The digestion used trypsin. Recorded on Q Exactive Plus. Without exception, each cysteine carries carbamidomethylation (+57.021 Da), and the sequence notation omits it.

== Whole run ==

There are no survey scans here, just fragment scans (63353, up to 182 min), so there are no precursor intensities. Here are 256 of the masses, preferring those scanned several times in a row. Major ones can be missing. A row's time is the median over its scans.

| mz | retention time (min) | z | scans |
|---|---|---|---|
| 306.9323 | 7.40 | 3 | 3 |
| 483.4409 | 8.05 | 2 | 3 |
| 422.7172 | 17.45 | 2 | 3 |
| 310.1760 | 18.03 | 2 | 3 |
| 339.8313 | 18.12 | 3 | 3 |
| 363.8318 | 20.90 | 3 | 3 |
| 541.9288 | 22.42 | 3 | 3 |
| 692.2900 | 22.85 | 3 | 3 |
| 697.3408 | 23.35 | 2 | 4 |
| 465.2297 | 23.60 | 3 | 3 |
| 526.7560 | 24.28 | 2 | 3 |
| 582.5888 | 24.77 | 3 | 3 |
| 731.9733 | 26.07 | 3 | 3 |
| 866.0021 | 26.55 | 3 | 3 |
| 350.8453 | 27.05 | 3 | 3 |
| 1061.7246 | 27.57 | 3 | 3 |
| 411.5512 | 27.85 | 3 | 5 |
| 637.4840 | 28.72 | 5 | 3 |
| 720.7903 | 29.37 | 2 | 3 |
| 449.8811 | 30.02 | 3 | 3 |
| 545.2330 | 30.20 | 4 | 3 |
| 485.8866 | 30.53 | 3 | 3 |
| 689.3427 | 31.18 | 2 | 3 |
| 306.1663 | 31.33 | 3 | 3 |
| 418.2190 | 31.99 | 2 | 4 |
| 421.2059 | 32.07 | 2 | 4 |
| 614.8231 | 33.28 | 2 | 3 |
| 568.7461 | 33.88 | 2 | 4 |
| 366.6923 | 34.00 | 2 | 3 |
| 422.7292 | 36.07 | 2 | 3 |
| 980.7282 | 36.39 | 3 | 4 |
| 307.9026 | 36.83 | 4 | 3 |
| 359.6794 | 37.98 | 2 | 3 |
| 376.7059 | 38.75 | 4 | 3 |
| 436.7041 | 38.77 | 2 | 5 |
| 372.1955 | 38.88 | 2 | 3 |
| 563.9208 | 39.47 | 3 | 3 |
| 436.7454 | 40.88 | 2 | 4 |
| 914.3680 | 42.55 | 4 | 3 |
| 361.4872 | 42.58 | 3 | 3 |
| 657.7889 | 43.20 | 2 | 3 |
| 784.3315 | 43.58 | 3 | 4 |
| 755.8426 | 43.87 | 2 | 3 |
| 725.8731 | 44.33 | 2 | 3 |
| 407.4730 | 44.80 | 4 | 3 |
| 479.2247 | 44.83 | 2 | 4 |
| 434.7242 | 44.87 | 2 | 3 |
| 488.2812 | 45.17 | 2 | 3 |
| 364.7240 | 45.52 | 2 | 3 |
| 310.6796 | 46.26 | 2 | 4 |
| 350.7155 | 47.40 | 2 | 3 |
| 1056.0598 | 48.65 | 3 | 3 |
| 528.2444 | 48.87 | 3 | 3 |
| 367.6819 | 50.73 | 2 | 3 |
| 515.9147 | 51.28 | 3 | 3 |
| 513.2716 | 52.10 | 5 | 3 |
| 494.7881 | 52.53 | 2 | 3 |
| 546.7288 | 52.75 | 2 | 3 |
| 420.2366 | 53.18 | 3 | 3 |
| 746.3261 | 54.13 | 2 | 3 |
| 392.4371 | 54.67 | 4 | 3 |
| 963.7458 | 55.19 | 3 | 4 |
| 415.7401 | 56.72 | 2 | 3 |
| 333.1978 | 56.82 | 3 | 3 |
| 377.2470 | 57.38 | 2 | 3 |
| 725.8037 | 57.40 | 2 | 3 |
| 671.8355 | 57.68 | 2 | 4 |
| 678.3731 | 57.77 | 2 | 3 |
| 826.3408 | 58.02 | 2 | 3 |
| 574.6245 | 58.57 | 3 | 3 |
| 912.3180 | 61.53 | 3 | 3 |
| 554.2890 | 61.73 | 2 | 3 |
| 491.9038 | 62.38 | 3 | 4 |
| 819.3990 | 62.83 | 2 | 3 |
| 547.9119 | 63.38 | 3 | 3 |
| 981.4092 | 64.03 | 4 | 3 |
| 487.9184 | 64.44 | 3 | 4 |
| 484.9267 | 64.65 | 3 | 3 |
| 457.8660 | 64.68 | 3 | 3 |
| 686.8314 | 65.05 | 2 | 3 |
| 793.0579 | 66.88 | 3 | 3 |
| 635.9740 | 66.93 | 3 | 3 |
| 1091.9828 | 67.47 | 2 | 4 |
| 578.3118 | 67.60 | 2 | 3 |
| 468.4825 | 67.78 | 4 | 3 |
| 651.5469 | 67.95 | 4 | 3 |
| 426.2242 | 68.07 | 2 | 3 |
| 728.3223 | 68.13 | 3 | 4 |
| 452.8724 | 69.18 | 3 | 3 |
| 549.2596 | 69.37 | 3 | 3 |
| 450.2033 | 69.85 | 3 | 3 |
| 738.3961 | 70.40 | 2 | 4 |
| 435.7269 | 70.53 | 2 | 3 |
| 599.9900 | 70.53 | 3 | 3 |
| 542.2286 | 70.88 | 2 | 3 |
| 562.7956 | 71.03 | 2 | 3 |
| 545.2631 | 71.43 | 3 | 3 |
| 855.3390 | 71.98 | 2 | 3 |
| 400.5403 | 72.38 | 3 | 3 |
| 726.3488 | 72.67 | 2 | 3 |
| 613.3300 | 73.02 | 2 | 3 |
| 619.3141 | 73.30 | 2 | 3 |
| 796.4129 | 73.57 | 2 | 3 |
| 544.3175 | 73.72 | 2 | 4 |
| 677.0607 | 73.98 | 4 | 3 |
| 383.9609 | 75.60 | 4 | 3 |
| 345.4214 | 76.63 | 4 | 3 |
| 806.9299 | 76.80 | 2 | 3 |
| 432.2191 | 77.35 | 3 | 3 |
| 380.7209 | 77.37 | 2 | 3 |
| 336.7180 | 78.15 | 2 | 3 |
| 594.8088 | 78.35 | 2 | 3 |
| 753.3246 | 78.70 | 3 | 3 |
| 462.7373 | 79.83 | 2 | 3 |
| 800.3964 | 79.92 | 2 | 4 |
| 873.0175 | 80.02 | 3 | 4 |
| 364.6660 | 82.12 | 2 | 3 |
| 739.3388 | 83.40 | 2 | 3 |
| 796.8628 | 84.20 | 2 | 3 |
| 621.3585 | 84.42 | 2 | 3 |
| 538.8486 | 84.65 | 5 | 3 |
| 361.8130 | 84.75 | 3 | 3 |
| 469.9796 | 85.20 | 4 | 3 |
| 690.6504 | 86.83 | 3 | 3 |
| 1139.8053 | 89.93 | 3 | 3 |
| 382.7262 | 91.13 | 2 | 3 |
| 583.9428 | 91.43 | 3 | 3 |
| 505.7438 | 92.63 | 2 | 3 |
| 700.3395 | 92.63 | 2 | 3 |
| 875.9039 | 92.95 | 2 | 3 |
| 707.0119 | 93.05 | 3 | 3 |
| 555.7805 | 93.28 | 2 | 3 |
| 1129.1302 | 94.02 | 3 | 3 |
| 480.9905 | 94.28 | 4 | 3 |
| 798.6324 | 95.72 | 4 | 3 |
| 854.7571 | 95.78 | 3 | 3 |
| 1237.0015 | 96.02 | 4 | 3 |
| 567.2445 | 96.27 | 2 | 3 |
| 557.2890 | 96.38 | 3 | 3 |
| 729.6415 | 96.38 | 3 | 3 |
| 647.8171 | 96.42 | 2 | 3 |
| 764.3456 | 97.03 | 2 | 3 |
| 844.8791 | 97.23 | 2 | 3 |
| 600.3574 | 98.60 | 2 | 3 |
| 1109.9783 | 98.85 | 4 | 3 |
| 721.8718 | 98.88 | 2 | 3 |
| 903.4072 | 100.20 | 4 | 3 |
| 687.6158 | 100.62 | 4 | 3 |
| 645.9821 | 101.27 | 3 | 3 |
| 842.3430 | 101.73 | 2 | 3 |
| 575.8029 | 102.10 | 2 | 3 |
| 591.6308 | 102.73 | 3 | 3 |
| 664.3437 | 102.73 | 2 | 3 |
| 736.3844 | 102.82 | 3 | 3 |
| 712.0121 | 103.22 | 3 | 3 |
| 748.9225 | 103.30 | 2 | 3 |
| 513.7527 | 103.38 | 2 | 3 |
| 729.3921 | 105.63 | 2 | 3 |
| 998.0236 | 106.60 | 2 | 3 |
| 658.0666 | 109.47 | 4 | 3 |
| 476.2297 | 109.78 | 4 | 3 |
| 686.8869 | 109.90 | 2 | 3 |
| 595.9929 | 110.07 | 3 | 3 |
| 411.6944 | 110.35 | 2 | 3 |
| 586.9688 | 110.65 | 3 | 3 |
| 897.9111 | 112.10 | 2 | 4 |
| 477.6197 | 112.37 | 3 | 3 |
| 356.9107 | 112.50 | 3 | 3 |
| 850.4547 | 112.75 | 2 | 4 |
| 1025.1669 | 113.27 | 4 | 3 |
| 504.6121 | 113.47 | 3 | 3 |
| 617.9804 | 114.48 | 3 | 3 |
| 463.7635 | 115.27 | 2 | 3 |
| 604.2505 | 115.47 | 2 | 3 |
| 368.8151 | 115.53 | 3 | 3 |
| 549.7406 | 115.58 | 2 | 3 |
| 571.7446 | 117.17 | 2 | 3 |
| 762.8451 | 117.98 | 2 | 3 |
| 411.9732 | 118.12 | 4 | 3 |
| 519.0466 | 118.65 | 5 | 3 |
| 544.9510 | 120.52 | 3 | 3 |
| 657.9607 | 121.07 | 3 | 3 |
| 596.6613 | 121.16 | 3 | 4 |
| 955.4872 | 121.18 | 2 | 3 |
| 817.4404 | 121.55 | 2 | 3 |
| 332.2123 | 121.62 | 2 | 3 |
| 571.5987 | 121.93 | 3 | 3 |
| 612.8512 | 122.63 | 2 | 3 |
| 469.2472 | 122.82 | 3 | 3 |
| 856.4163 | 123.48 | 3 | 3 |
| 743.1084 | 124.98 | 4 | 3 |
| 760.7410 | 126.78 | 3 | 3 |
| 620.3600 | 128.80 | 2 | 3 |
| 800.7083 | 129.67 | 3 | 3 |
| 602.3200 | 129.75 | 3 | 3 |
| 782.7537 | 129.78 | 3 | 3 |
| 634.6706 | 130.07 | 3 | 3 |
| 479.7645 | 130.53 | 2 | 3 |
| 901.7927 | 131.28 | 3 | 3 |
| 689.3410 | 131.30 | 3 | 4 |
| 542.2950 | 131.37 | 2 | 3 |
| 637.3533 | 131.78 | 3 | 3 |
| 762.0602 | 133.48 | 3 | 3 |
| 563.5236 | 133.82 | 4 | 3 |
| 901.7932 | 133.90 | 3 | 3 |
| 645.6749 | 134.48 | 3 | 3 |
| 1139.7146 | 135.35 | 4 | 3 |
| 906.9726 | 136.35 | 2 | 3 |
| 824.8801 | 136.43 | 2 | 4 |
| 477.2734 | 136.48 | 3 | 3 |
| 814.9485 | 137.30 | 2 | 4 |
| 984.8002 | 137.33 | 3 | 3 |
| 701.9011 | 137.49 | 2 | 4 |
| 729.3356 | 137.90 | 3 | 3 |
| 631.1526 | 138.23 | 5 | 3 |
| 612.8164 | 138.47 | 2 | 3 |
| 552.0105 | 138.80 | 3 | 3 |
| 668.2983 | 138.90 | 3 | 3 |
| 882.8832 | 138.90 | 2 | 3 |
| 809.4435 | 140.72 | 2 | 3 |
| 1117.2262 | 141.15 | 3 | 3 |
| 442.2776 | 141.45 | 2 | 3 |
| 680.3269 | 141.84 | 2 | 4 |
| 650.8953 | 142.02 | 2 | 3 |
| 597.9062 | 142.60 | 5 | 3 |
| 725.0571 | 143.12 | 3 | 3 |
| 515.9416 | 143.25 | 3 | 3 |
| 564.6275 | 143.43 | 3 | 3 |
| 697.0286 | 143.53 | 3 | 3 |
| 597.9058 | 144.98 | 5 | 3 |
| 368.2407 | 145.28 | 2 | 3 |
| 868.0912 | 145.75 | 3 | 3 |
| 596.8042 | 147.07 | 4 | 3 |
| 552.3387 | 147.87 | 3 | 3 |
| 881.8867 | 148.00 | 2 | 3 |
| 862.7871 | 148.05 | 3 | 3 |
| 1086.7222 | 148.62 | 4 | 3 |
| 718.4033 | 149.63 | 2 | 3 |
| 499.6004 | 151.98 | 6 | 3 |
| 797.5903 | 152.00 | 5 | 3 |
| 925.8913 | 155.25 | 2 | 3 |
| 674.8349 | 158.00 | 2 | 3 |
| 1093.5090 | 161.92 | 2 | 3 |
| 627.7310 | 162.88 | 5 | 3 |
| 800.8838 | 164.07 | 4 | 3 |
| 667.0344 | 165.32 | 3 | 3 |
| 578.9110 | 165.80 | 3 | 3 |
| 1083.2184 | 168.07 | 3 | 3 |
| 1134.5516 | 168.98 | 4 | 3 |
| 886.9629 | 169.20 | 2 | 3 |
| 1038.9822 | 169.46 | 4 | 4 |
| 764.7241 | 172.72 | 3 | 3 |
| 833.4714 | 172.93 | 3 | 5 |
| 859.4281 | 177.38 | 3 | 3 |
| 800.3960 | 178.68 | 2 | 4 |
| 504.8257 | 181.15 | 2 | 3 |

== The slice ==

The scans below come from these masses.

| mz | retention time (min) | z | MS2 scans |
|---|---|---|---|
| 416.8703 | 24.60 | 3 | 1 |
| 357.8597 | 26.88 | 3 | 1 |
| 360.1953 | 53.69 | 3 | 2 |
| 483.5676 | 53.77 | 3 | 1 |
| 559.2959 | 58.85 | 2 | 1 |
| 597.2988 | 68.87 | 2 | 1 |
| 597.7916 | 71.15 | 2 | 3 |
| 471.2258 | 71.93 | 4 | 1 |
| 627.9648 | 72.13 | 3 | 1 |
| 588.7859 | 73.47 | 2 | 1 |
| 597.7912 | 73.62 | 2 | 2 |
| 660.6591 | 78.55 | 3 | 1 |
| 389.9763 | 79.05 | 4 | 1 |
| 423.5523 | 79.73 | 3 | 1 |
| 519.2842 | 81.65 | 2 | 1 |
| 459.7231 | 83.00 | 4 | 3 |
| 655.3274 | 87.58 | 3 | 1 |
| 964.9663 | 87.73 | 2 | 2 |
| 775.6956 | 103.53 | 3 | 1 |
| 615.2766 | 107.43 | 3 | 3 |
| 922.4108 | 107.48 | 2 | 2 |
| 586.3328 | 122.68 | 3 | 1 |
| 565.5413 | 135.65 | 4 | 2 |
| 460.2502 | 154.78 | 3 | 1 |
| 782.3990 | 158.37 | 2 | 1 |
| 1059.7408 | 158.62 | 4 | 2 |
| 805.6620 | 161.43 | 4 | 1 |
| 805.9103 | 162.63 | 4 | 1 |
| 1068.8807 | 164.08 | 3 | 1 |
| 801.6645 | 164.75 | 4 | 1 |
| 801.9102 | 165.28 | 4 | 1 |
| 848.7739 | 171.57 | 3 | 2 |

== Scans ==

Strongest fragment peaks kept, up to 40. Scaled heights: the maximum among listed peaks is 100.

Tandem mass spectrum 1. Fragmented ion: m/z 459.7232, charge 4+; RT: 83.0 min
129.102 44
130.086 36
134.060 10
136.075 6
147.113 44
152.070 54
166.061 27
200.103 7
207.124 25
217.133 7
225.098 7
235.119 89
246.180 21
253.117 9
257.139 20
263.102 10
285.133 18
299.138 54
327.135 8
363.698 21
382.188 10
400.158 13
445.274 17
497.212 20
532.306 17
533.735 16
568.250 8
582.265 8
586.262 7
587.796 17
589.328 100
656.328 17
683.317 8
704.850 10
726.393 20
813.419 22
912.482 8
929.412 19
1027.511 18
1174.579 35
Fragment matches: no assignments
Peptide call: unknown

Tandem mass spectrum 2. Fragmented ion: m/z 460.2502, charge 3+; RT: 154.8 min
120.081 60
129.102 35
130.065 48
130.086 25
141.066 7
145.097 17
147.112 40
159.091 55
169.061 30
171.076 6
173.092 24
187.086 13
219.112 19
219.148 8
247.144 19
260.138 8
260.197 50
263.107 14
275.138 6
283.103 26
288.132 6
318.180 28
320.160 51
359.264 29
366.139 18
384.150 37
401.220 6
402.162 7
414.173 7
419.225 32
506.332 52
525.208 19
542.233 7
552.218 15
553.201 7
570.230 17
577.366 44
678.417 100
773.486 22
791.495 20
Fragment matches:
147.112  y1 +K
260.197  y2 +L
359.264  y3 +V
506.332  y4 +F
577.366  y5 +A
678.417  y6 +T
791.495  y7 +L
402.162  b4
129.102  y1-18
130.086  y1-17
773.486  y7-18
169.061  b2-18
283.103  b3-18
384.150  b4-18
570.230  b5-18
145.097  int TA-28
173.092  int TA
219.112  int AF
219.148  int FV-28
247.144  int FV
260.138  int TW-28
288.132  int TW
318.180  int AFV
320.160  int TAF
401.220  int TWL
419.225  int TAFV
120.081  Imm-F
159.091  Imm-W
Peptide call: EGNTWLTAFVLK
Probability: 99%

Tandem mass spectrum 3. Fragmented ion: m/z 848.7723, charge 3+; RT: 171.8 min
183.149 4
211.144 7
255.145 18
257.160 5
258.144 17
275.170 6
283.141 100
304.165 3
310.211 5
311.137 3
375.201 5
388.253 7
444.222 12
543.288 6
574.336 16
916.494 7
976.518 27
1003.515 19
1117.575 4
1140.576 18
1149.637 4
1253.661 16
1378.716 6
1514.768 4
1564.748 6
Fragment matches:
275.170  y2 +QK
388.253  y3 +L
574.336  y4 +W
1003.515  y8
1140.576  y9 +H
1253.661  y10 +L
1514.768  y12 +NF
976.518  y16^2
1117.575  y19^2 +PGQ
311.137  b2 +YF
257.160  y2-18
258.144  y2-17
283.141  a2
183.149  int PL-28
211.144  int PL
310.211  int PLV
375.201  int NFL
Peptide call: YFPGQPLVQNFLHSINDWLQK
Probability: 99%

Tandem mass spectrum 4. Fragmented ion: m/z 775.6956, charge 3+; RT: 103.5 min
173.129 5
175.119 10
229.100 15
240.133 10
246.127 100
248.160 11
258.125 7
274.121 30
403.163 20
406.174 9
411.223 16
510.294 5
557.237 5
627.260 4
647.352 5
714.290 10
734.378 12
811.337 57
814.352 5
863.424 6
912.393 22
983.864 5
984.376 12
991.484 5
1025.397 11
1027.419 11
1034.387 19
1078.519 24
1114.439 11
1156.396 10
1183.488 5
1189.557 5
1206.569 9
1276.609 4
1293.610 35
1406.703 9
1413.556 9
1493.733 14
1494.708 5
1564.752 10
Fragment matches:
248.160  y2 +TK
411.223  y3 +Y
510.294  y4 +V
647.352  y5 +H
734.378  y6 +S
863.424  y7 +E
991.484  y8 +Q
1078.519  y9 +S
1206.569  y10 +Q
1293.610  y11 +S
1406.703  y12 +I
1493.733  y13 +S
1564.752  y14 +A
274.121  b2 +CL
403.163  b3 +E
1189.557  y10-17
557.237  b5-18
814.352  b7-18
246.127  a2
258.125  int AW
Peptide call: CLETAWASISQSQESHVYTK
Probability: 99%

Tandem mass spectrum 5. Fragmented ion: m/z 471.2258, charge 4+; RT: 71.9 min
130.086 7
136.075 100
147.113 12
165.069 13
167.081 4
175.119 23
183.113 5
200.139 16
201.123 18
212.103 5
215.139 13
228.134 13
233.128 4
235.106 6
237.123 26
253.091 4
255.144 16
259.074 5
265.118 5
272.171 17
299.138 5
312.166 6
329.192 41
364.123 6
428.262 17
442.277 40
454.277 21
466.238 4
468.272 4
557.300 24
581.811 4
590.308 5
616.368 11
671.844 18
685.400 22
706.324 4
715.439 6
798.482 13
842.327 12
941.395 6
Fragment matches:
175.119  y1 +R
272.171  y2 +P
329.192  y3 +G
442.277  y4 +L
557.300  y5 +D
685.400  y6 +K
798.482  y7 +L
468.272  y8^2 +H
590.308  y10^2 +ED
671.844  y11^2 +Y
255.144  y2-17
312.166  y3-17
212.103  b2-64
259.074  b2-17
237.123  int TY-28
253.091  int DH
265.118  int TY
136.075  Imm-Y
Peptide call: M(+15.99)QTYYEDHLKDLGPR
Probability: 99%

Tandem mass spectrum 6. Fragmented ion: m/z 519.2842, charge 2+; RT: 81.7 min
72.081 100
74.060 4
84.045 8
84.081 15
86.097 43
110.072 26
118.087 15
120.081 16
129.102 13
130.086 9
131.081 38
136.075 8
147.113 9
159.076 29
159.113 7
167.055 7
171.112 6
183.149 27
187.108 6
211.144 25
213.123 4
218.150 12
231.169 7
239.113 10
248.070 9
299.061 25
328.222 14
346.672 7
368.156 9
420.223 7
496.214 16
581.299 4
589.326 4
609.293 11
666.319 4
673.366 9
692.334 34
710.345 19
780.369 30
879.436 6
Fragment matches:
118.087  y1 +V
231.169  y2 +L
328.222  y3 +P
239.113  b2 +TH
368.156  b3 +E
496.214  b4 +Q
609.293  b5 +L
710.345  b6 +T
692.334  b6-18
346.672  b6-18^2
74.060  a1
581.299  a5
183.149  int PL-28
211.144  int PL
72.081  Imm-V
84.045  Imm-E-18
86.097  Imm-L/I
110.072  Imm-H
Peptide call: THEQLTPLV
Probability: 99%

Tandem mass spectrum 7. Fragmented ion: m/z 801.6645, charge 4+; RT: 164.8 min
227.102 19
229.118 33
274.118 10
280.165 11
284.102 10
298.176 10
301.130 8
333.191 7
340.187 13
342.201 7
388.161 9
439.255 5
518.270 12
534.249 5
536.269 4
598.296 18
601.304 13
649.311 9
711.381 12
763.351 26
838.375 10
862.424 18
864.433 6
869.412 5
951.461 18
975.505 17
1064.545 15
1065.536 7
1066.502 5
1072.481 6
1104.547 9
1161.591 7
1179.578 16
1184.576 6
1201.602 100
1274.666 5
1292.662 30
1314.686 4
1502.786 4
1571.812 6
Fragment matches:
333.191  y2 +WK
518.270  y4 +GQ
649.311  y5 +M
763.351  y6 +N
862.424  y7 +V
975.505  y8 +L
1104.547  y9 +E
1201.602  y10 +P
601.304  y10^2
1314.686  y11 +I
229.118  b2 +DI
342.201  b3 +L
1179.578  b11
1292.662  b12 +L
1502.786  b14 +PL
1184.576  y10-17
1571.812  b15-18
227.102  int PE
274.118  int SW
280.165  int PLS-18
298.176  int PLS
301.130  int WN
340.187  int IPE
388.161  int SWN
439.255  int PELV
598.296  int PLSWN
711.381  int PLSWNI
Peptide call: DILSSNNQHGILPLSWNIPELVNMGQWK
Probability: 99%

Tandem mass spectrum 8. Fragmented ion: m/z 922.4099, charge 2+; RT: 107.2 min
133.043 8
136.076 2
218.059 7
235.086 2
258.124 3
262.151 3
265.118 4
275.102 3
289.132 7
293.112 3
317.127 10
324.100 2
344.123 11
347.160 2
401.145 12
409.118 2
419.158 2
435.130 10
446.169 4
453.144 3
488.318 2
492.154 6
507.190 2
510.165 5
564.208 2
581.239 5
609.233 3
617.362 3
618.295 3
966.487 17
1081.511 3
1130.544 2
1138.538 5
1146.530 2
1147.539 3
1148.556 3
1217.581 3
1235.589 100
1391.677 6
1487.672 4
Fragment matches:
262.151  y2 +RS
488.318  y4 +LI
617.362  y5 +E
966.487  y8 +GYE
1081.511  y9 +D
1138.538  y10 +G
1235.589  y11 +P
618.295  y11^2
1391.677  y13 +GV
293.112  b2 +EY
453.144  b3 +C
510.165  b4 +G
609.233  b5 +V
1217.581  y11-18
275.102  b2-18
435.130  b3-18
492.154  b4-18
265.118  a2
581.239  a5
218.059  int CG
317.127  int CGV
324.100  int YC
133.043  Imm-C(cam)
136.076  Imm-Y
Peptide call: EYCGVPGDGYEELIRS
Probability: 99%

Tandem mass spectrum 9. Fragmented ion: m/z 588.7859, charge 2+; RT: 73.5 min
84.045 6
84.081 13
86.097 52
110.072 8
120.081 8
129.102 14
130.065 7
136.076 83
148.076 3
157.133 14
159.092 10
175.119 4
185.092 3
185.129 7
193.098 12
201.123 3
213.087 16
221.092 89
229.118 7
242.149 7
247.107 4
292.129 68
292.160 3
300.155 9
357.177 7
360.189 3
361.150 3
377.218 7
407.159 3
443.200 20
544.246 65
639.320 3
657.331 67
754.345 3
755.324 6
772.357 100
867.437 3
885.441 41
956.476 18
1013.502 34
Fragment matches:
175.119  y1 +R
443.200  y4 +N(-17.03)NG
544.246  y5 +T
657.331  y6 +L
772.357  y7 +D
885.441  y8 +L
956.476  y9 +A
1013.502  y10 +G
221.092  b2 +YG
292.129  b3 +A
639.320  y6-18
754.345  y7-18
755.324  y7-17
867.437  y8-18
193.098  a2
157.133  int AL-28
185.129  int AL
201.123  int LD-28
229.118  int LD
242.149  int GAL
300.155  int ALD
357.177  int GALD
86.097  Imm-L/I
136.076  Imm-Y
Peptide call: YGALDLTN(-17.03)NGR
Probability: 35%
Other candidates: YGALDLTNN(-17.03)GR (35%)

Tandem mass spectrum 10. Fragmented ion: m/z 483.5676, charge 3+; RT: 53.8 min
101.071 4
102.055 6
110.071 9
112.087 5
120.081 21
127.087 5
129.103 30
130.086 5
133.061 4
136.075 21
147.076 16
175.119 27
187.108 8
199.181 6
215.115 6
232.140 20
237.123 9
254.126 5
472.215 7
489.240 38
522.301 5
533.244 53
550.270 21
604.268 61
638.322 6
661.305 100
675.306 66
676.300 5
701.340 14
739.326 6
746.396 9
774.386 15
Fragment matches:
175.119  y1 +R
232.140  y2 +G
489.240  y4 +QE
604.268  y5 +D
675.306  y6 +A
533.244  b4
661.305  b5 +Q
774.386  b6 +I
215.115  y2-17
472.215  y4-17
254.126  b2-17
746.396  a6
101.071  Imm-Q
102.055  Imm-E
112.087  Imm-R-17
120.081  Imm-F
Peptide call: NRFDQIADQEGR
Probability: 99%

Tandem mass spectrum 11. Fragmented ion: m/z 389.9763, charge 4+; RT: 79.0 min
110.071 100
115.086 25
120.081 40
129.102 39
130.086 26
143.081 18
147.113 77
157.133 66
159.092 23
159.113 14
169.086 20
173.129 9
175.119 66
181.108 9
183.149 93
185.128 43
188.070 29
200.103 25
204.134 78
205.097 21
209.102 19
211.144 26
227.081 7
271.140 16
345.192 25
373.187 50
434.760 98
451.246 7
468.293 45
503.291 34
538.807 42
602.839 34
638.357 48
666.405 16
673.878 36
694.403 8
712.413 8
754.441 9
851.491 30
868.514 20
Fragment matches:
175.119  y1 +R
468.293  y4 +PPV
868.514  y7 +PFR
434.760  y7^2
503.291  y8^2 +H
538.807  y9^2 +A
602.839  y10^2 +Q
638.357  y11^2 +A
673.878  y12^2 +A
211.144  b2 +PL
345.192  b7^2
754.441  y6-17
851.491  y7-17
183.149  a2
115.086  int AA-28
143.081  int AA
157.133  int LA-28
181.108  int AH-28
185.128  int LA
200.103  int AQ
209.102  int AH
271.140  int AAQ
694.403  int PFRPPV
110.071  Imm-H
120.081  Imm-F
Peptide call: PLAAQAHPFRPPVR
Probability: 99%

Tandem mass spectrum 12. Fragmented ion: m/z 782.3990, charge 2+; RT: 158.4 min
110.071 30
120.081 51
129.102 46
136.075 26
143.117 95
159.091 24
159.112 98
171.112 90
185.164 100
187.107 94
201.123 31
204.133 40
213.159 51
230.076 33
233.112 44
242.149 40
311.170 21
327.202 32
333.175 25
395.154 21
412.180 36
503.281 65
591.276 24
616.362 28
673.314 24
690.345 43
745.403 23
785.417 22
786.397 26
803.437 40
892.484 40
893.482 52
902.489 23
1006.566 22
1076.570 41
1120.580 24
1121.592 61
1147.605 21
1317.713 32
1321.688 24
Fragment matches:
233.112  y2 +VD
213.159  b2 +VL
327.202  b3 +N
690.345  b6 +FDT
803.437  b7 +L
902.489  b8 +V
673.314  b6-17
785.417  b7-18
786.397  b7-17
185.164  a2
120.081  Imm-F
Peptide call: VLNFDTLVDNISVD
Probability: 90%

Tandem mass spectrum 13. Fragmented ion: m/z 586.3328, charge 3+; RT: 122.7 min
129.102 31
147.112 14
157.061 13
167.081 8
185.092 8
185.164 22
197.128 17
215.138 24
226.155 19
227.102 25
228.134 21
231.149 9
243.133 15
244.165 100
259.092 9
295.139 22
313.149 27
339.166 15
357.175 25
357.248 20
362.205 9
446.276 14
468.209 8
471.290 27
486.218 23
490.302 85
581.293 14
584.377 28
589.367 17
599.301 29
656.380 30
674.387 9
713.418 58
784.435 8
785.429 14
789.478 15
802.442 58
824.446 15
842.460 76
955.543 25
Fragment matches:
147.112  y1 +K
244.165  y2 +P
357.248  y3 +L
471.290  y4 +N
584.377  y5 +L
713.418  y6 +E
842.460  y7 +E
955.543  y8 +I
490.302  b4
674.387  b6 +PS
802.442  b7 +Q
129.102  y1-18
226.155  y2-18
824.446  y7-18
656.380  b6-18
784.435  b7-18
167.081  int PS-18
185.092  int PS
197.128  int TL-18
215.138  int TL
228.134  int LN
243.133  int IE
259.092  int EE
295.139  int PSQ-18
313.149  int PSQ
339.166  int ELN-18
357.175  int ELN
362.205  int TLF
486.218  int EELN
Peptide call: KTLFPSQIEELNLPK
Probability: 99%

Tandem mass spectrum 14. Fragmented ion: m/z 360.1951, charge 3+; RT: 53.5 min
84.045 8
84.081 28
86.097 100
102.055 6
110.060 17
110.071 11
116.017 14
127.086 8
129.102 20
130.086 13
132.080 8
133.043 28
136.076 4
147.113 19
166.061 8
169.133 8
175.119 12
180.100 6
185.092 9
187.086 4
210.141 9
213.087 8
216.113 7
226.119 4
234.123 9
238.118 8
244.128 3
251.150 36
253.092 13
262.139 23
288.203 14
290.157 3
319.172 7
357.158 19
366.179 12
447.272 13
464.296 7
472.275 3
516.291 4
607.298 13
Fragment matches:
147.113  y1 +K
262.139  y2 +D
180.100  y3^2 +P
472.275  y4 +L
251.150  b2 +IH
447.272  b4 +PV
607.298  b5 +C
129.102  y1-18
130.086  y1-17
244.128  y2-18
185.092  int PD-28
213.087  int PD
357.158  int PVC
84.081  Imm-K-17
86.097  Imm-L/I
110.071  Imm-H
133.043  Imm-C(cam)
Peptide call: IHPVCLPDK
Probability: 99%

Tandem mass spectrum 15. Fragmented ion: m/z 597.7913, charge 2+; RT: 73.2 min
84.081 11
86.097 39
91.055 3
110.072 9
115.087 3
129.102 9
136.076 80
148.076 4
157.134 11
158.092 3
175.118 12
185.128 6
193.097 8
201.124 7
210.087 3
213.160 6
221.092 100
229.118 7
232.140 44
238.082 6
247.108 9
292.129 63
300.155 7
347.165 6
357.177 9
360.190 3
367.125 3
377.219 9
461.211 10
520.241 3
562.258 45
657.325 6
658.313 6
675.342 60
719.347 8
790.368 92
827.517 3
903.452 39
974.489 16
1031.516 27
Fragment matches:
175.118  y1 +R
232.140  y2 +G
347.165  y3 +N(+0.98)
461.211  y4 +N
562.258  y5 +T
675.342  y6 +L
790.368  y7 +D
903.452  y8 +L
974.489  y9 +A
1031.516  y10 +G
221.092  b2 +YG
292.129  b3 +A
520.241  b5 +LD
158.092  y1-17
657.325  y6-18
658.313  y6-17
193.097  a2
157.134  int AL-28
185.128  int AL
201.124  int LD-28
229.118  int LD
300.155  int ALD
357.177  int GALD
86.097  Imm-L/I
136.076  Imm-Y
Peptide call: YGALDLTNN(+0.98)GR
Probability: 99%

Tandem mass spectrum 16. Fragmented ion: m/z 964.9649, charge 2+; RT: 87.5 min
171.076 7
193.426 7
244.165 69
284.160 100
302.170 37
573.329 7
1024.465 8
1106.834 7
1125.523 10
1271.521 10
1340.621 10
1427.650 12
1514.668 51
Fragment matches:
244.165  y2 +PK
573.329  y5 +TLD
1024.465  y8 +CQY
1125.523  y9 +T
1340.621  y11 +SQ
1427.650  y12 +S
1514.668  y13 +S
302.170  b3 +STL
171.076  b2-18
284.160  b3-18
Peptide call: STLISSSQTCQYTLDPK
Probability: 99%

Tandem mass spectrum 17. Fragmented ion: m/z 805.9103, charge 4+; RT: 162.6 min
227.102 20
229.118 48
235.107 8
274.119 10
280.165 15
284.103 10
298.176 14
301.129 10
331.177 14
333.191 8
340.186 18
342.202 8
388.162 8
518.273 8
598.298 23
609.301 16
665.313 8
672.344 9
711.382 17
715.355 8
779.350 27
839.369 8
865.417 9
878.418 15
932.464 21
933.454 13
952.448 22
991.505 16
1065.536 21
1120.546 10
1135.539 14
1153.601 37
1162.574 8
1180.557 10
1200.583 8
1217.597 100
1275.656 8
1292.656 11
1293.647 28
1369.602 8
Fragment matches:
333.191  y2 +WK
518.273  y4 +GQ
665.313  y5 +M(+15.99)
779.350  y6 +N
878.418  y7 +V
991.505  y8 +L
1120.546  y9 +E
1217.597  y10 +P
609.301  y10^2
229.118  b2 +DI
342.202  b3 +L
1180.557  b11
1293.647  b12 +L
715.355  y6-64
1153.601  y10-64
227.102  int PE
274.119  int SW
280.165  int PLS-18
298.176  int PLS
301.129  int WN
340.186  int IPE
388.162  int SWN
598.298  int PLSWN
711.382  int PLSWNI
Peptide call: DILSSNN(+0.98)QHGILPLSWNIPELVNM(+15.99)GQWK
Probability: 35%
Other candidates: DILSSN(+0.98)NQHGILPLSWNIPELVNM(+15.99)GQWK (35%); DILSSNNQ(+0.98)HGILPLSWNIPELVNM(+15.99)GQWK (10%)

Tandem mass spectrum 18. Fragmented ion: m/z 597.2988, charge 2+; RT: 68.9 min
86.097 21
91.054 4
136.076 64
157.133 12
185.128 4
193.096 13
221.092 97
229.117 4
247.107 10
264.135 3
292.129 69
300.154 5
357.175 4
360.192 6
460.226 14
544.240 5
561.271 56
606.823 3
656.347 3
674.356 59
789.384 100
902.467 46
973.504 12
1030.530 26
Relative to scan 15, this peptide measures about 0.98 Da lighter. Recurring here: that scan's b2 and b3. Shifted by that mass: scan 15's y4 to 460.226, y5 to 561.271, y6 to 674.356, y7 to 789.384, y8 to 902.467.
Fragment matches:
460.226  y4
561.271  y5 +T
674.356  y6 +L
789.384  y7 +D
902.467  y8 +L
973.504  y9 +A
1030.530  y10 +G
221.092  b2 +YG
292.129  b3 +A
656.347  y6-18
193.096  a2
264.135  a3
157.133  int AL-28
185.128  int AL
229.117  int LD
300.154  int ALD
357.175  int GALD
86.097  Imm-L/I
136.076  Imm-Y
Peptide call: YGALDLTNNGR
Probability: 99%

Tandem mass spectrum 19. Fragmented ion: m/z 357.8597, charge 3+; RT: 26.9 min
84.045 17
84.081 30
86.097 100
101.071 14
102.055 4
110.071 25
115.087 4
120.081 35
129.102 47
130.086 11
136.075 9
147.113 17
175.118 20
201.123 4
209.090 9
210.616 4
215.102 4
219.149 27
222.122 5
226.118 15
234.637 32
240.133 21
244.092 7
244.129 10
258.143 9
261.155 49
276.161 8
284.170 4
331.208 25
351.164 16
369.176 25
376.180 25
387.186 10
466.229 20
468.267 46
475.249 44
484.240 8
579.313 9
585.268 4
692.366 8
Fragment matches:
147.113  y1 +K
261.155  y2 +N
376.180  y3 +D
475.249  y4 +V
258.143  b2 +EK
387.186  b3 +E
484.240  b4 +P
129.102  y1-18
130.086  y1-17
244.129  y2-17
240.133  b2-18
369.176  b3-18
466.229  b4-18
579.313  b5-18
102.055  a1
215.102  int VD
84.045  Imm-E-18
84.081  Imm-K-17
86.097  Imm-L/I
Peptide call: EKEPIVDNK
Probability: 99%

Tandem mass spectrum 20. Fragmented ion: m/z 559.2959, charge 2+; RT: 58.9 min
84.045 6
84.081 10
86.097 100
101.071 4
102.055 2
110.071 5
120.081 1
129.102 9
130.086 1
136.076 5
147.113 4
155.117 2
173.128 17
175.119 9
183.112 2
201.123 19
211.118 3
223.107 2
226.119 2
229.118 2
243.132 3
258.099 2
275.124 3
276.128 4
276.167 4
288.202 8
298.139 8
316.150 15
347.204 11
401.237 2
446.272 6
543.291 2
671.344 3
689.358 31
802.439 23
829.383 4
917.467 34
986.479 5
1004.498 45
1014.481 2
Fragment matches:
175.119  y1 +R
276.167  y2 +T
347.204  y3 +A
446.272  y4 +V
689.358  y6 +EN
802.439  y7 +L
917.467  y8 +D
1004.498  y9 +S
201.123  b2 +IS
316.150  b3 +D
543.291  y5-17
671.344  y6-18
986.479  y9-18
183.112  b2-18
298.139  b3-18
173.128  a2
229.118  int DL
243.132  int LE
84.045  Imm-E-18
86.097  Imm-L/I
102.055  Imm-E
Peptide call: ISDLENVATR
Probability: 99%

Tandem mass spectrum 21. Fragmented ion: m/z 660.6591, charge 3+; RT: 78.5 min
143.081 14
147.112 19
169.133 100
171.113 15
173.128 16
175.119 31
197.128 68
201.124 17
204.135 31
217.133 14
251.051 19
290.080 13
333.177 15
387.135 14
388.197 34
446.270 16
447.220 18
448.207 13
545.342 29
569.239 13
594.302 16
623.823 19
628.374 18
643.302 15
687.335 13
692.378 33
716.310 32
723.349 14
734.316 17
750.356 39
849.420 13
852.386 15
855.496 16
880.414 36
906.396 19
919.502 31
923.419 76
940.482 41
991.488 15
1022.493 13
Fragment matches:
147.112  y1 +K
446.270  y4 +GNK
545.342  y5 +V
692.378  y6 +M(+15.99)
919.502  y9 +GGI
623.823  y12^2 +PTE
734.316  b6
628.374  y6-64
716.310  b6-18
217.133  a2
387.135  int PCE
Peptide call: FPCEVTPTEGGIM(+15.99)VGNKK
Probability: 90%

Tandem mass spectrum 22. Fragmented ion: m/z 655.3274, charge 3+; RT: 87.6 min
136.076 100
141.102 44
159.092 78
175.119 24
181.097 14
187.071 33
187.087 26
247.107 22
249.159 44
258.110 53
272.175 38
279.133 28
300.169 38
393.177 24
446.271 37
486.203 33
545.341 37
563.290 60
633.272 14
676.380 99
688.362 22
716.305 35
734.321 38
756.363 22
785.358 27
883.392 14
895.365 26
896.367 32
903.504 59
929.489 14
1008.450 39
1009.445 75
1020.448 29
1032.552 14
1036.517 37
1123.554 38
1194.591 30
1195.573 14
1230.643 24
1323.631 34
Against scan 21, the neutral mass is about 16.00 Da lighter. Shared peaks include that scan's b6, y4 and y5. Moved by the same mass: scan 21's y6 to 676.380, y9 to 903.504.
Fragment matches:
446.271  y4
545.341  y5 +V
676.380  y6 +M
903.504  y9 +GGI
1032.552  y10 +E
1230.643  y12 +PT
633.272  b5
734.321  b6 +T
716.305  b6-18
300.169  int GNK
486.203  int PCEV
Peptide call: FPCEVTPTEGGIMVGNKK
Probability: 90%

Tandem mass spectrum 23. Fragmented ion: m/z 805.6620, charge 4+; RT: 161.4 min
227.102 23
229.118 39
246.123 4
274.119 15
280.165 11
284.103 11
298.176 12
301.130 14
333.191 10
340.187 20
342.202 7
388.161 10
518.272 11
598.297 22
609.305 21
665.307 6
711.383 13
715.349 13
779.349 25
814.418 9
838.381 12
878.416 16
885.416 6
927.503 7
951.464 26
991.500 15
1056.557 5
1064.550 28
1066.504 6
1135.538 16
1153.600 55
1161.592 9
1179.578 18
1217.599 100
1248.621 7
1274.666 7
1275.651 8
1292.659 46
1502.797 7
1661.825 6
Relative to scan 7, this peptide measures about 15.99 Da heavier. The peaks in common include that scan's b2, b3, b11, b12, b14, y2 and y4. Moved by the same mass: that scan's y5 to 665.307, y6 to 779.349, y7 to 878.416, y8 to 991.500, y10 to 1217.599.
Fragment matches:
333.191  y2 +WK
518.272  y4 +GQ
665.307  y5 +M(+15.99)
779.349  y6 +N
878.416  y7 +V
991.500  y8 +L
1217.599  y10 +PE
609.305  y10^2
229.118  b2 +DI
342.202  b3 +L
1179.578  b11
1292.659  b12 +L
1502.797  b14 +PL
715.349  y6-64
814.418  y7-64
927.503  y8-64
1153.600  y10-64
227.102  int PE
246.123  int SW-28
274.119  int SW
280.165  int PLS-18
298.176  int PLS
301.130  int WN
340.187  int IPE
388.161  int SWN
598.297  int PLSWN
711.383  int PLSWNI
Peptide call: DILSSNNQHGILPLSWNIPELVNM(+15.99)GQWK
Probability: 90%

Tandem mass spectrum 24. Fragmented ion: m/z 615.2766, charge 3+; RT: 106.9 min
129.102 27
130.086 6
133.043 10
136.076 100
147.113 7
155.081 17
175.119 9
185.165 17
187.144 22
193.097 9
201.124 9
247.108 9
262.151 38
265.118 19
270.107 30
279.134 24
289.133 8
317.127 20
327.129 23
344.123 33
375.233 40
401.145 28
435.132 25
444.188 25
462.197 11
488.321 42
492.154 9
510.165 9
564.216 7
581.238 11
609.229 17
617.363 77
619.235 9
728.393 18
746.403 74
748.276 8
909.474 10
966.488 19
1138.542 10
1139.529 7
The same neutral mass as scan 8, in a different charge state and at about the same time. Recurring here: that scan's b4, b5, y2, y4, y5, y8 and y10.
Fragment matches:
262.151  y2 +RS
375.233  y3 +I
488.321  y4 +L
617.363  y5 +E
746.403  y6 +E
909.474  y7 +Y
966.488  y8 +G
1138.542  y10 +GD
510.165  b4
609.229  b5 +V
728.393  y6-18
435.132  b3-18
492.154  b4-18
265.118  a2
581.238  a5
155.081  int PG
270.107  int PGD
317.127  int CGV
327.129  int PGDG
619.235  int PGDGYE
133.043  Imm-C(cam)
136.076  Imm-Y
Peptide call: EYCGVPGDGYEELIRS
Probability: 99%

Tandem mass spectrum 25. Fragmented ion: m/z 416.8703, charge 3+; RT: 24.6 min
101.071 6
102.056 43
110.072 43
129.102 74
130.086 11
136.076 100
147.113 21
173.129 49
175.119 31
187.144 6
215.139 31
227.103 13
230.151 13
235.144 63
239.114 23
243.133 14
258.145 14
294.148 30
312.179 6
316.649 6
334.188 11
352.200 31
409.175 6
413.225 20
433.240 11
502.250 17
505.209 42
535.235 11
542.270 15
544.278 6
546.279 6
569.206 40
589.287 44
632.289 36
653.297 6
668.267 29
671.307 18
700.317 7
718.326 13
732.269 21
Fragment matches:
175.119  y1 +R
312.179  y2 +H
413.225  y3 +T
542.270  y4 +E
671.307  y5 +E
239.114  b2 +HT
352.200  b3 +I
653.297  y5-18
334.188  b3-18
102.056  Imm-E
110.072  Imm-H
Peptide call: HTIPEEETHR
Probability: 99%

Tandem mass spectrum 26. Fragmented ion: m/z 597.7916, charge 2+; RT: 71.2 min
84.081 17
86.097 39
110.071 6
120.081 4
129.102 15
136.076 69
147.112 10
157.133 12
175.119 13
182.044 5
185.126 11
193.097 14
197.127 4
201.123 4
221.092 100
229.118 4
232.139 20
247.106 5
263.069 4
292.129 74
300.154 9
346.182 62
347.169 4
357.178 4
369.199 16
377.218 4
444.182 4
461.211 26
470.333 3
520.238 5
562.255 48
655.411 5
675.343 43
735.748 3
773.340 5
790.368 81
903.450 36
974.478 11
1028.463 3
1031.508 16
The same precursor as scan 15, but 2 min earlier. The peaks in common include scan 15's y3, y4, y5, y6, y7, y8, y9 and y10.
Fragment matches:
175.119  y1 +R
232.139  y2 +G
347.169  y3 +N(+0.98)
461.211  y4 +N
562.255  y5 +T
675.343  y6 +L
790.368  y7 +D
903.450  y8 +L
974.478  y9 +A
1031.508  y10 +G
221.092  b2 +YG
292.129  b3 +A
520.238  b5 +LD
444.182  y4-17
773.340  y7-17
193.097  a2
157.133  int AL-28
185.126  int AL
201.123  int LD-28
229.118  int LD
300.154  int ALD
357.178  int GALD
86.097  Imm-L/I
136.076  Imm-Y
Peptide call: YGALDLTNN(+0.98)GR
Probability: 70%
Other candidates: YGALDLTN(+0.98)NGR (30%)

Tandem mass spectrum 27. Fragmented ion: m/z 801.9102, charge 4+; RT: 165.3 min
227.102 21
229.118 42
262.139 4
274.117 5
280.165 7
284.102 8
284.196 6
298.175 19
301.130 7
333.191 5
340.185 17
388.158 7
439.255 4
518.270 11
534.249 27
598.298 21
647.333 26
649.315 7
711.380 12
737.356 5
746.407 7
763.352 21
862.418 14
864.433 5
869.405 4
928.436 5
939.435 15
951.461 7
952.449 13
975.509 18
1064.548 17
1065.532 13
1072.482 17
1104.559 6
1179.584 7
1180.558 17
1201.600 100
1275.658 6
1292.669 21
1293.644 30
Fragment matches:
333.191  y2 +WK
518.270  y4 +GQ
649.315  y5 +M
763.352  y6 +N
862.418  y7 +V
975.509  y8 +L
1104.559  y9 +E
1201.600  y10 +P
229.118  b2 +DI
534.249  b10^2
1180.558  b11 +I
1293.644  b12 +L
647.333  b12^2
1275.658  b12-18
227.102  int PE
274.117  int SW
280.165  int PLS-18
284.196  int GIL
298.175  int PLS
301.130  int WN
340.185  int IPE
439.255  int PELV
598.298  int PLSWN
711.380  int PLSWNI
Peptide call: DILSSNN(+0.98)QHGILPLSWNIPELVNMGQWK
Probability: 35%
Other candidates: DILSSN(+0.98)NQHGILPLSWNIPELVNMGQWK (35%); DILSSNNQ(+0.98)HGILPLSWNIPELVNMGQWK (15%)

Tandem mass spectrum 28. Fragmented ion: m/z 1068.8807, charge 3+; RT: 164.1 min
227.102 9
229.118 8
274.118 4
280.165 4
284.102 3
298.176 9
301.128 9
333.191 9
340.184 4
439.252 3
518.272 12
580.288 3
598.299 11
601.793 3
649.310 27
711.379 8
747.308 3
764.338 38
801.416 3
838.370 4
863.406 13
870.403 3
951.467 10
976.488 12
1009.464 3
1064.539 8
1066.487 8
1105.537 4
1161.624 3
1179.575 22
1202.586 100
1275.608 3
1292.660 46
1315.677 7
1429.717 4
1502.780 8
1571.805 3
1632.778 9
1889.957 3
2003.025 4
Compared with scan 7, the neutral mass is about 0.99 Da heavier. Shared peaks include that scan's b2, b11, b12, b14, y2, y4 and y5. Shifted by that mass: scan 7's y6 to 764.338, y7 to 863.406, y8 to 976.488, y9 to 1105.537, y10 to 1202.586.
Fragment matches:
333.191  y2 +WK
518.272  y4 +GQ
649.310  y5 +M
764.338  y6 +N(+0.98)
863.406  y7 +V
976.488  y8 +L
1105.537  y9 +E
1202.586  y10 +P
601.793  y10^2
1315.677  y11 +I
1429.717  y12 +N
229.118  b2 +DI
1009.464  b9
1066.487  b10 +G
1179.575  b11 +I
1292.660  b12 +L
1502.780  b14 +PL
1889.957  b17 +SWN
2003.025  b18 +I
747.308  y6-17
1571.805  b15-18
227.102  int PE
274.118  int SW
280.165  int PLS-18
298.176  int PLS
301.128  int WN
340.184  int IPE
439.252  int PELV
598.299  int PLSWN
711.379  int PLSWNI
Peptide call: DILSSNNQHGILPLSWNIPELVN(+0.98)MGQWK
Probability: 99%

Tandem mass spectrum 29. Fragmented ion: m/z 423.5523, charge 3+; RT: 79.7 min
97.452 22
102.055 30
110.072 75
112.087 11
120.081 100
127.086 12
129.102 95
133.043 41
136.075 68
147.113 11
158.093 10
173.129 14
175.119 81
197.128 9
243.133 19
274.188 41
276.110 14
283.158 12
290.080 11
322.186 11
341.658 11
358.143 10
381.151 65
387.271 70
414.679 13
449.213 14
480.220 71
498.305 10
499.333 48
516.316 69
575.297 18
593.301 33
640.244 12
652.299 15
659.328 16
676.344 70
Fragment matches:
175.119  y1 +R
274.188  y2 +V
387.271  y3 +L
516.316  y4 +E
676.344  y5 +C
381.151  b4
480.220  b5 +V
593.301  b6 +L
158.093  y1-17
498.305  y4-18
575.297  b6-18
243.133  int EL
290.080  int CE
102.055  Imm-E
110.072  Imm-H
112.087  Imm-R-17
133.043  Imm-C(cam)
Peptide call: GGHEVLCELVR
Probability: 99%

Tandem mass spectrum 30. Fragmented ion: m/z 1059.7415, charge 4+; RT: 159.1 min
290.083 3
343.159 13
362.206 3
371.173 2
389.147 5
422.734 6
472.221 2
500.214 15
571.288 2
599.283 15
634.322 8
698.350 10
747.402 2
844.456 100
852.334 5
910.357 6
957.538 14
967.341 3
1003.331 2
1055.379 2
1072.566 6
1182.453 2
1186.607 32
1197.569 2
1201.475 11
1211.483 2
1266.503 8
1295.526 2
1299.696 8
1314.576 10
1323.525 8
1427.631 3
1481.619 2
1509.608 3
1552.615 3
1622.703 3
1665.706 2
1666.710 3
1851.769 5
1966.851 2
Fragment matches:
634.322  y5
747.402  y6 +L
844.456  y7 +P
422.734  y7^2
957.538  y8 +I
1072.566  y9 +D
1186.607  y10 +N
1299.696  y11 +I
1197.569  y20^2
362.206  b3 +VVY
910.357  b8
1201.475  b10 +YQ
1314.576  b11 +L
1427.631  b12 +L
343.159  int IND
371.173  int PLC
389.147  int CEV
500.214  int PLCE
599.283  int PLCEV
698.350  int PLCEVV
Peptide call: VVYTCDDGYQLLGEIDYRECGADGWINDIPLCEVVK via the M+1 peak
Probability: 90%

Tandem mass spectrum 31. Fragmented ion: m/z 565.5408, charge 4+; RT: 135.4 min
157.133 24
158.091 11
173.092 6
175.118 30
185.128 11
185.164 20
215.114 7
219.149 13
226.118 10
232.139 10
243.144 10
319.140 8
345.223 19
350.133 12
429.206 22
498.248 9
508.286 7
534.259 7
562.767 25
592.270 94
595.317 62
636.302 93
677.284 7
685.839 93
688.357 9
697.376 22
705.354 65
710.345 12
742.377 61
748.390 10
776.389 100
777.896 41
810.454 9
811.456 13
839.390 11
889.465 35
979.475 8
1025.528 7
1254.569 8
Fragment matches:
175.118  y1 +R
232.139  y2 +G
345.223  y3 +L
508.286  y4 +Y
595.317  y5 +S
710.345  y6 +D
839.390  y7 +E
498.248  y8^2 +R
562.767  y9^2 +E
636.302  y10^2 +F
685.839  y11^2 +V
742.377  y12^2 +L
777.896  y13^2 +A
243.144  b2 +NK
429.206  b4 +AD
592.270  b5 +Y
705.354  b6 +L
776.389  b7 +A
158.091  y1-17
215.114  y2-17
1254.569  y10-17
226.118  b2-17
157.133  int LA-28
185.128  int LA
350.133  int ADY
Peptide call: NKADYLALVFEREDSYLGR
Probability: 99%

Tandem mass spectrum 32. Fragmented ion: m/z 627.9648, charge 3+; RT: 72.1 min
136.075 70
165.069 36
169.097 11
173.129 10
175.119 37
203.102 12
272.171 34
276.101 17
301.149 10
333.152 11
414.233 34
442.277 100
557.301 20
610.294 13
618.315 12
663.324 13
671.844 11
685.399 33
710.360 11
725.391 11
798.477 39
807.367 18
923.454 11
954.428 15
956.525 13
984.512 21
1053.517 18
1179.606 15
Same neutral mass as scan 5, at another charge and at about the same time. Recurring here: that scan's y1, y2, y4, y5, y6, y7 and y11^2.
Fragment matches:
175.119  y1 +R
272.171  y2 +P
442.277  y4 +LG
557.301  y5 +D
685.399  y6 +K
798.477  y7 +L
1179.606  y10 +EDH
671.844  y11^2 +Y
276.101  b2 +M(+15.99)Q
663.324  y11-17^2
414.233  int KDLG
136.075  Imm-Y
Peptide call: M(+15.99)QTYYEDHLKDLGPR
Probability: 99%

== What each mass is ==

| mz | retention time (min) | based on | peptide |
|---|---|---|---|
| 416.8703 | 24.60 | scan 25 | HTIPEEETHR |
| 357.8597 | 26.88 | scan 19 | EKEPIVDNK |
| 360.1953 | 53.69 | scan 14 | IHPVCLPDK |
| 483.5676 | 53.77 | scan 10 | NRFDQIADQEGR |
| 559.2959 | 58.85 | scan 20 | ISDLENVATR |
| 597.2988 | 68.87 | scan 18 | YGALDLTNNGR |
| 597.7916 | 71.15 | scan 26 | YGALDLTNN(+0.98)GR (site uncertain) |
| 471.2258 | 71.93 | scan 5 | M(+15.99)QTYYEDHLKDLGPR |
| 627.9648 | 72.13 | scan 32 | M(+15.99)QTYYEDHLKDLGPR |
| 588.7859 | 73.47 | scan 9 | YGALDLTN(-17.03)NGR (only a guess) |
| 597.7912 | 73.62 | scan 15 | YGALDLTNN(+0.98)GR |
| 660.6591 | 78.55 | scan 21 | FPCEVTPTEGGIM(+15.99)VGNKK |
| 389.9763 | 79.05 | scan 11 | PLAAQAHPFRPPVR |
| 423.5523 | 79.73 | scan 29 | GGHEVLCELVR |
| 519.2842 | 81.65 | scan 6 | THEQLTPLV |
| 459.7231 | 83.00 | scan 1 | unassigned |
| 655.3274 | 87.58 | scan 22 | FPCEVTPTEGGIMVGNKK |
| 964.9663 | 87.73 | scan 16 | STLISSSQTCQYTLDPK |
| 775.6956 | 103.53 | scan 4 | CLETAWASISQSQESHVYTK |
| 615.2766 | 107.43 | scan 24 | EYCGVPGDGYEELIRS |
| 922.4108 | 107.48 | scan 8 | EYCGVPGDGYEELIRS |
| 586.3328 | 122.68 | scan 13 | KTLFPSQIEELNLPK |
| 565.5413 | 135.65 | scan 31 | NKADYLALVFEREDSYLGR |
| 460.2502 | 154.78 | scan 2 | EGNTWLTAFVLK |
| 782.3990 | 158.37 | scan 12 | VLNFDTLVDNISVD |
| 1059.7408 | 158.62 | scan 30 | VVYTCDDGYQLLGEIDYRECGADGWINDIPLCEVVK via the M+1 peak |
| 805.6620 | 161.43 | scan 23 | DILSSNNQHGILPLSWNIPELVNM(+15.99)GQWK |
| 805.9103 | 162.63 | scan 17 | DILSSNN(+0.98)QHGILPLSWNIPELVNM(+15.99)GQWK (uncertain) |
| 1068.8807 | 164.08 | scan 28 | DILSSNNQHGILPLSWNIPELVN(+0.98)MGQWK |
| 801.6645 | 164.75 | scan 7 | DILSSNNQHGILPLSWNIPELVNMGQWK |
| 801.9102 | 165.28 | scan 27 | DILSSNN(+0.98)QHGILPLSWNIPELVNMGQWK (site uncertain) |
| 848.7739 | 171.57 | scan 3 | YFPGQPLVQNFLHSINDWLQK |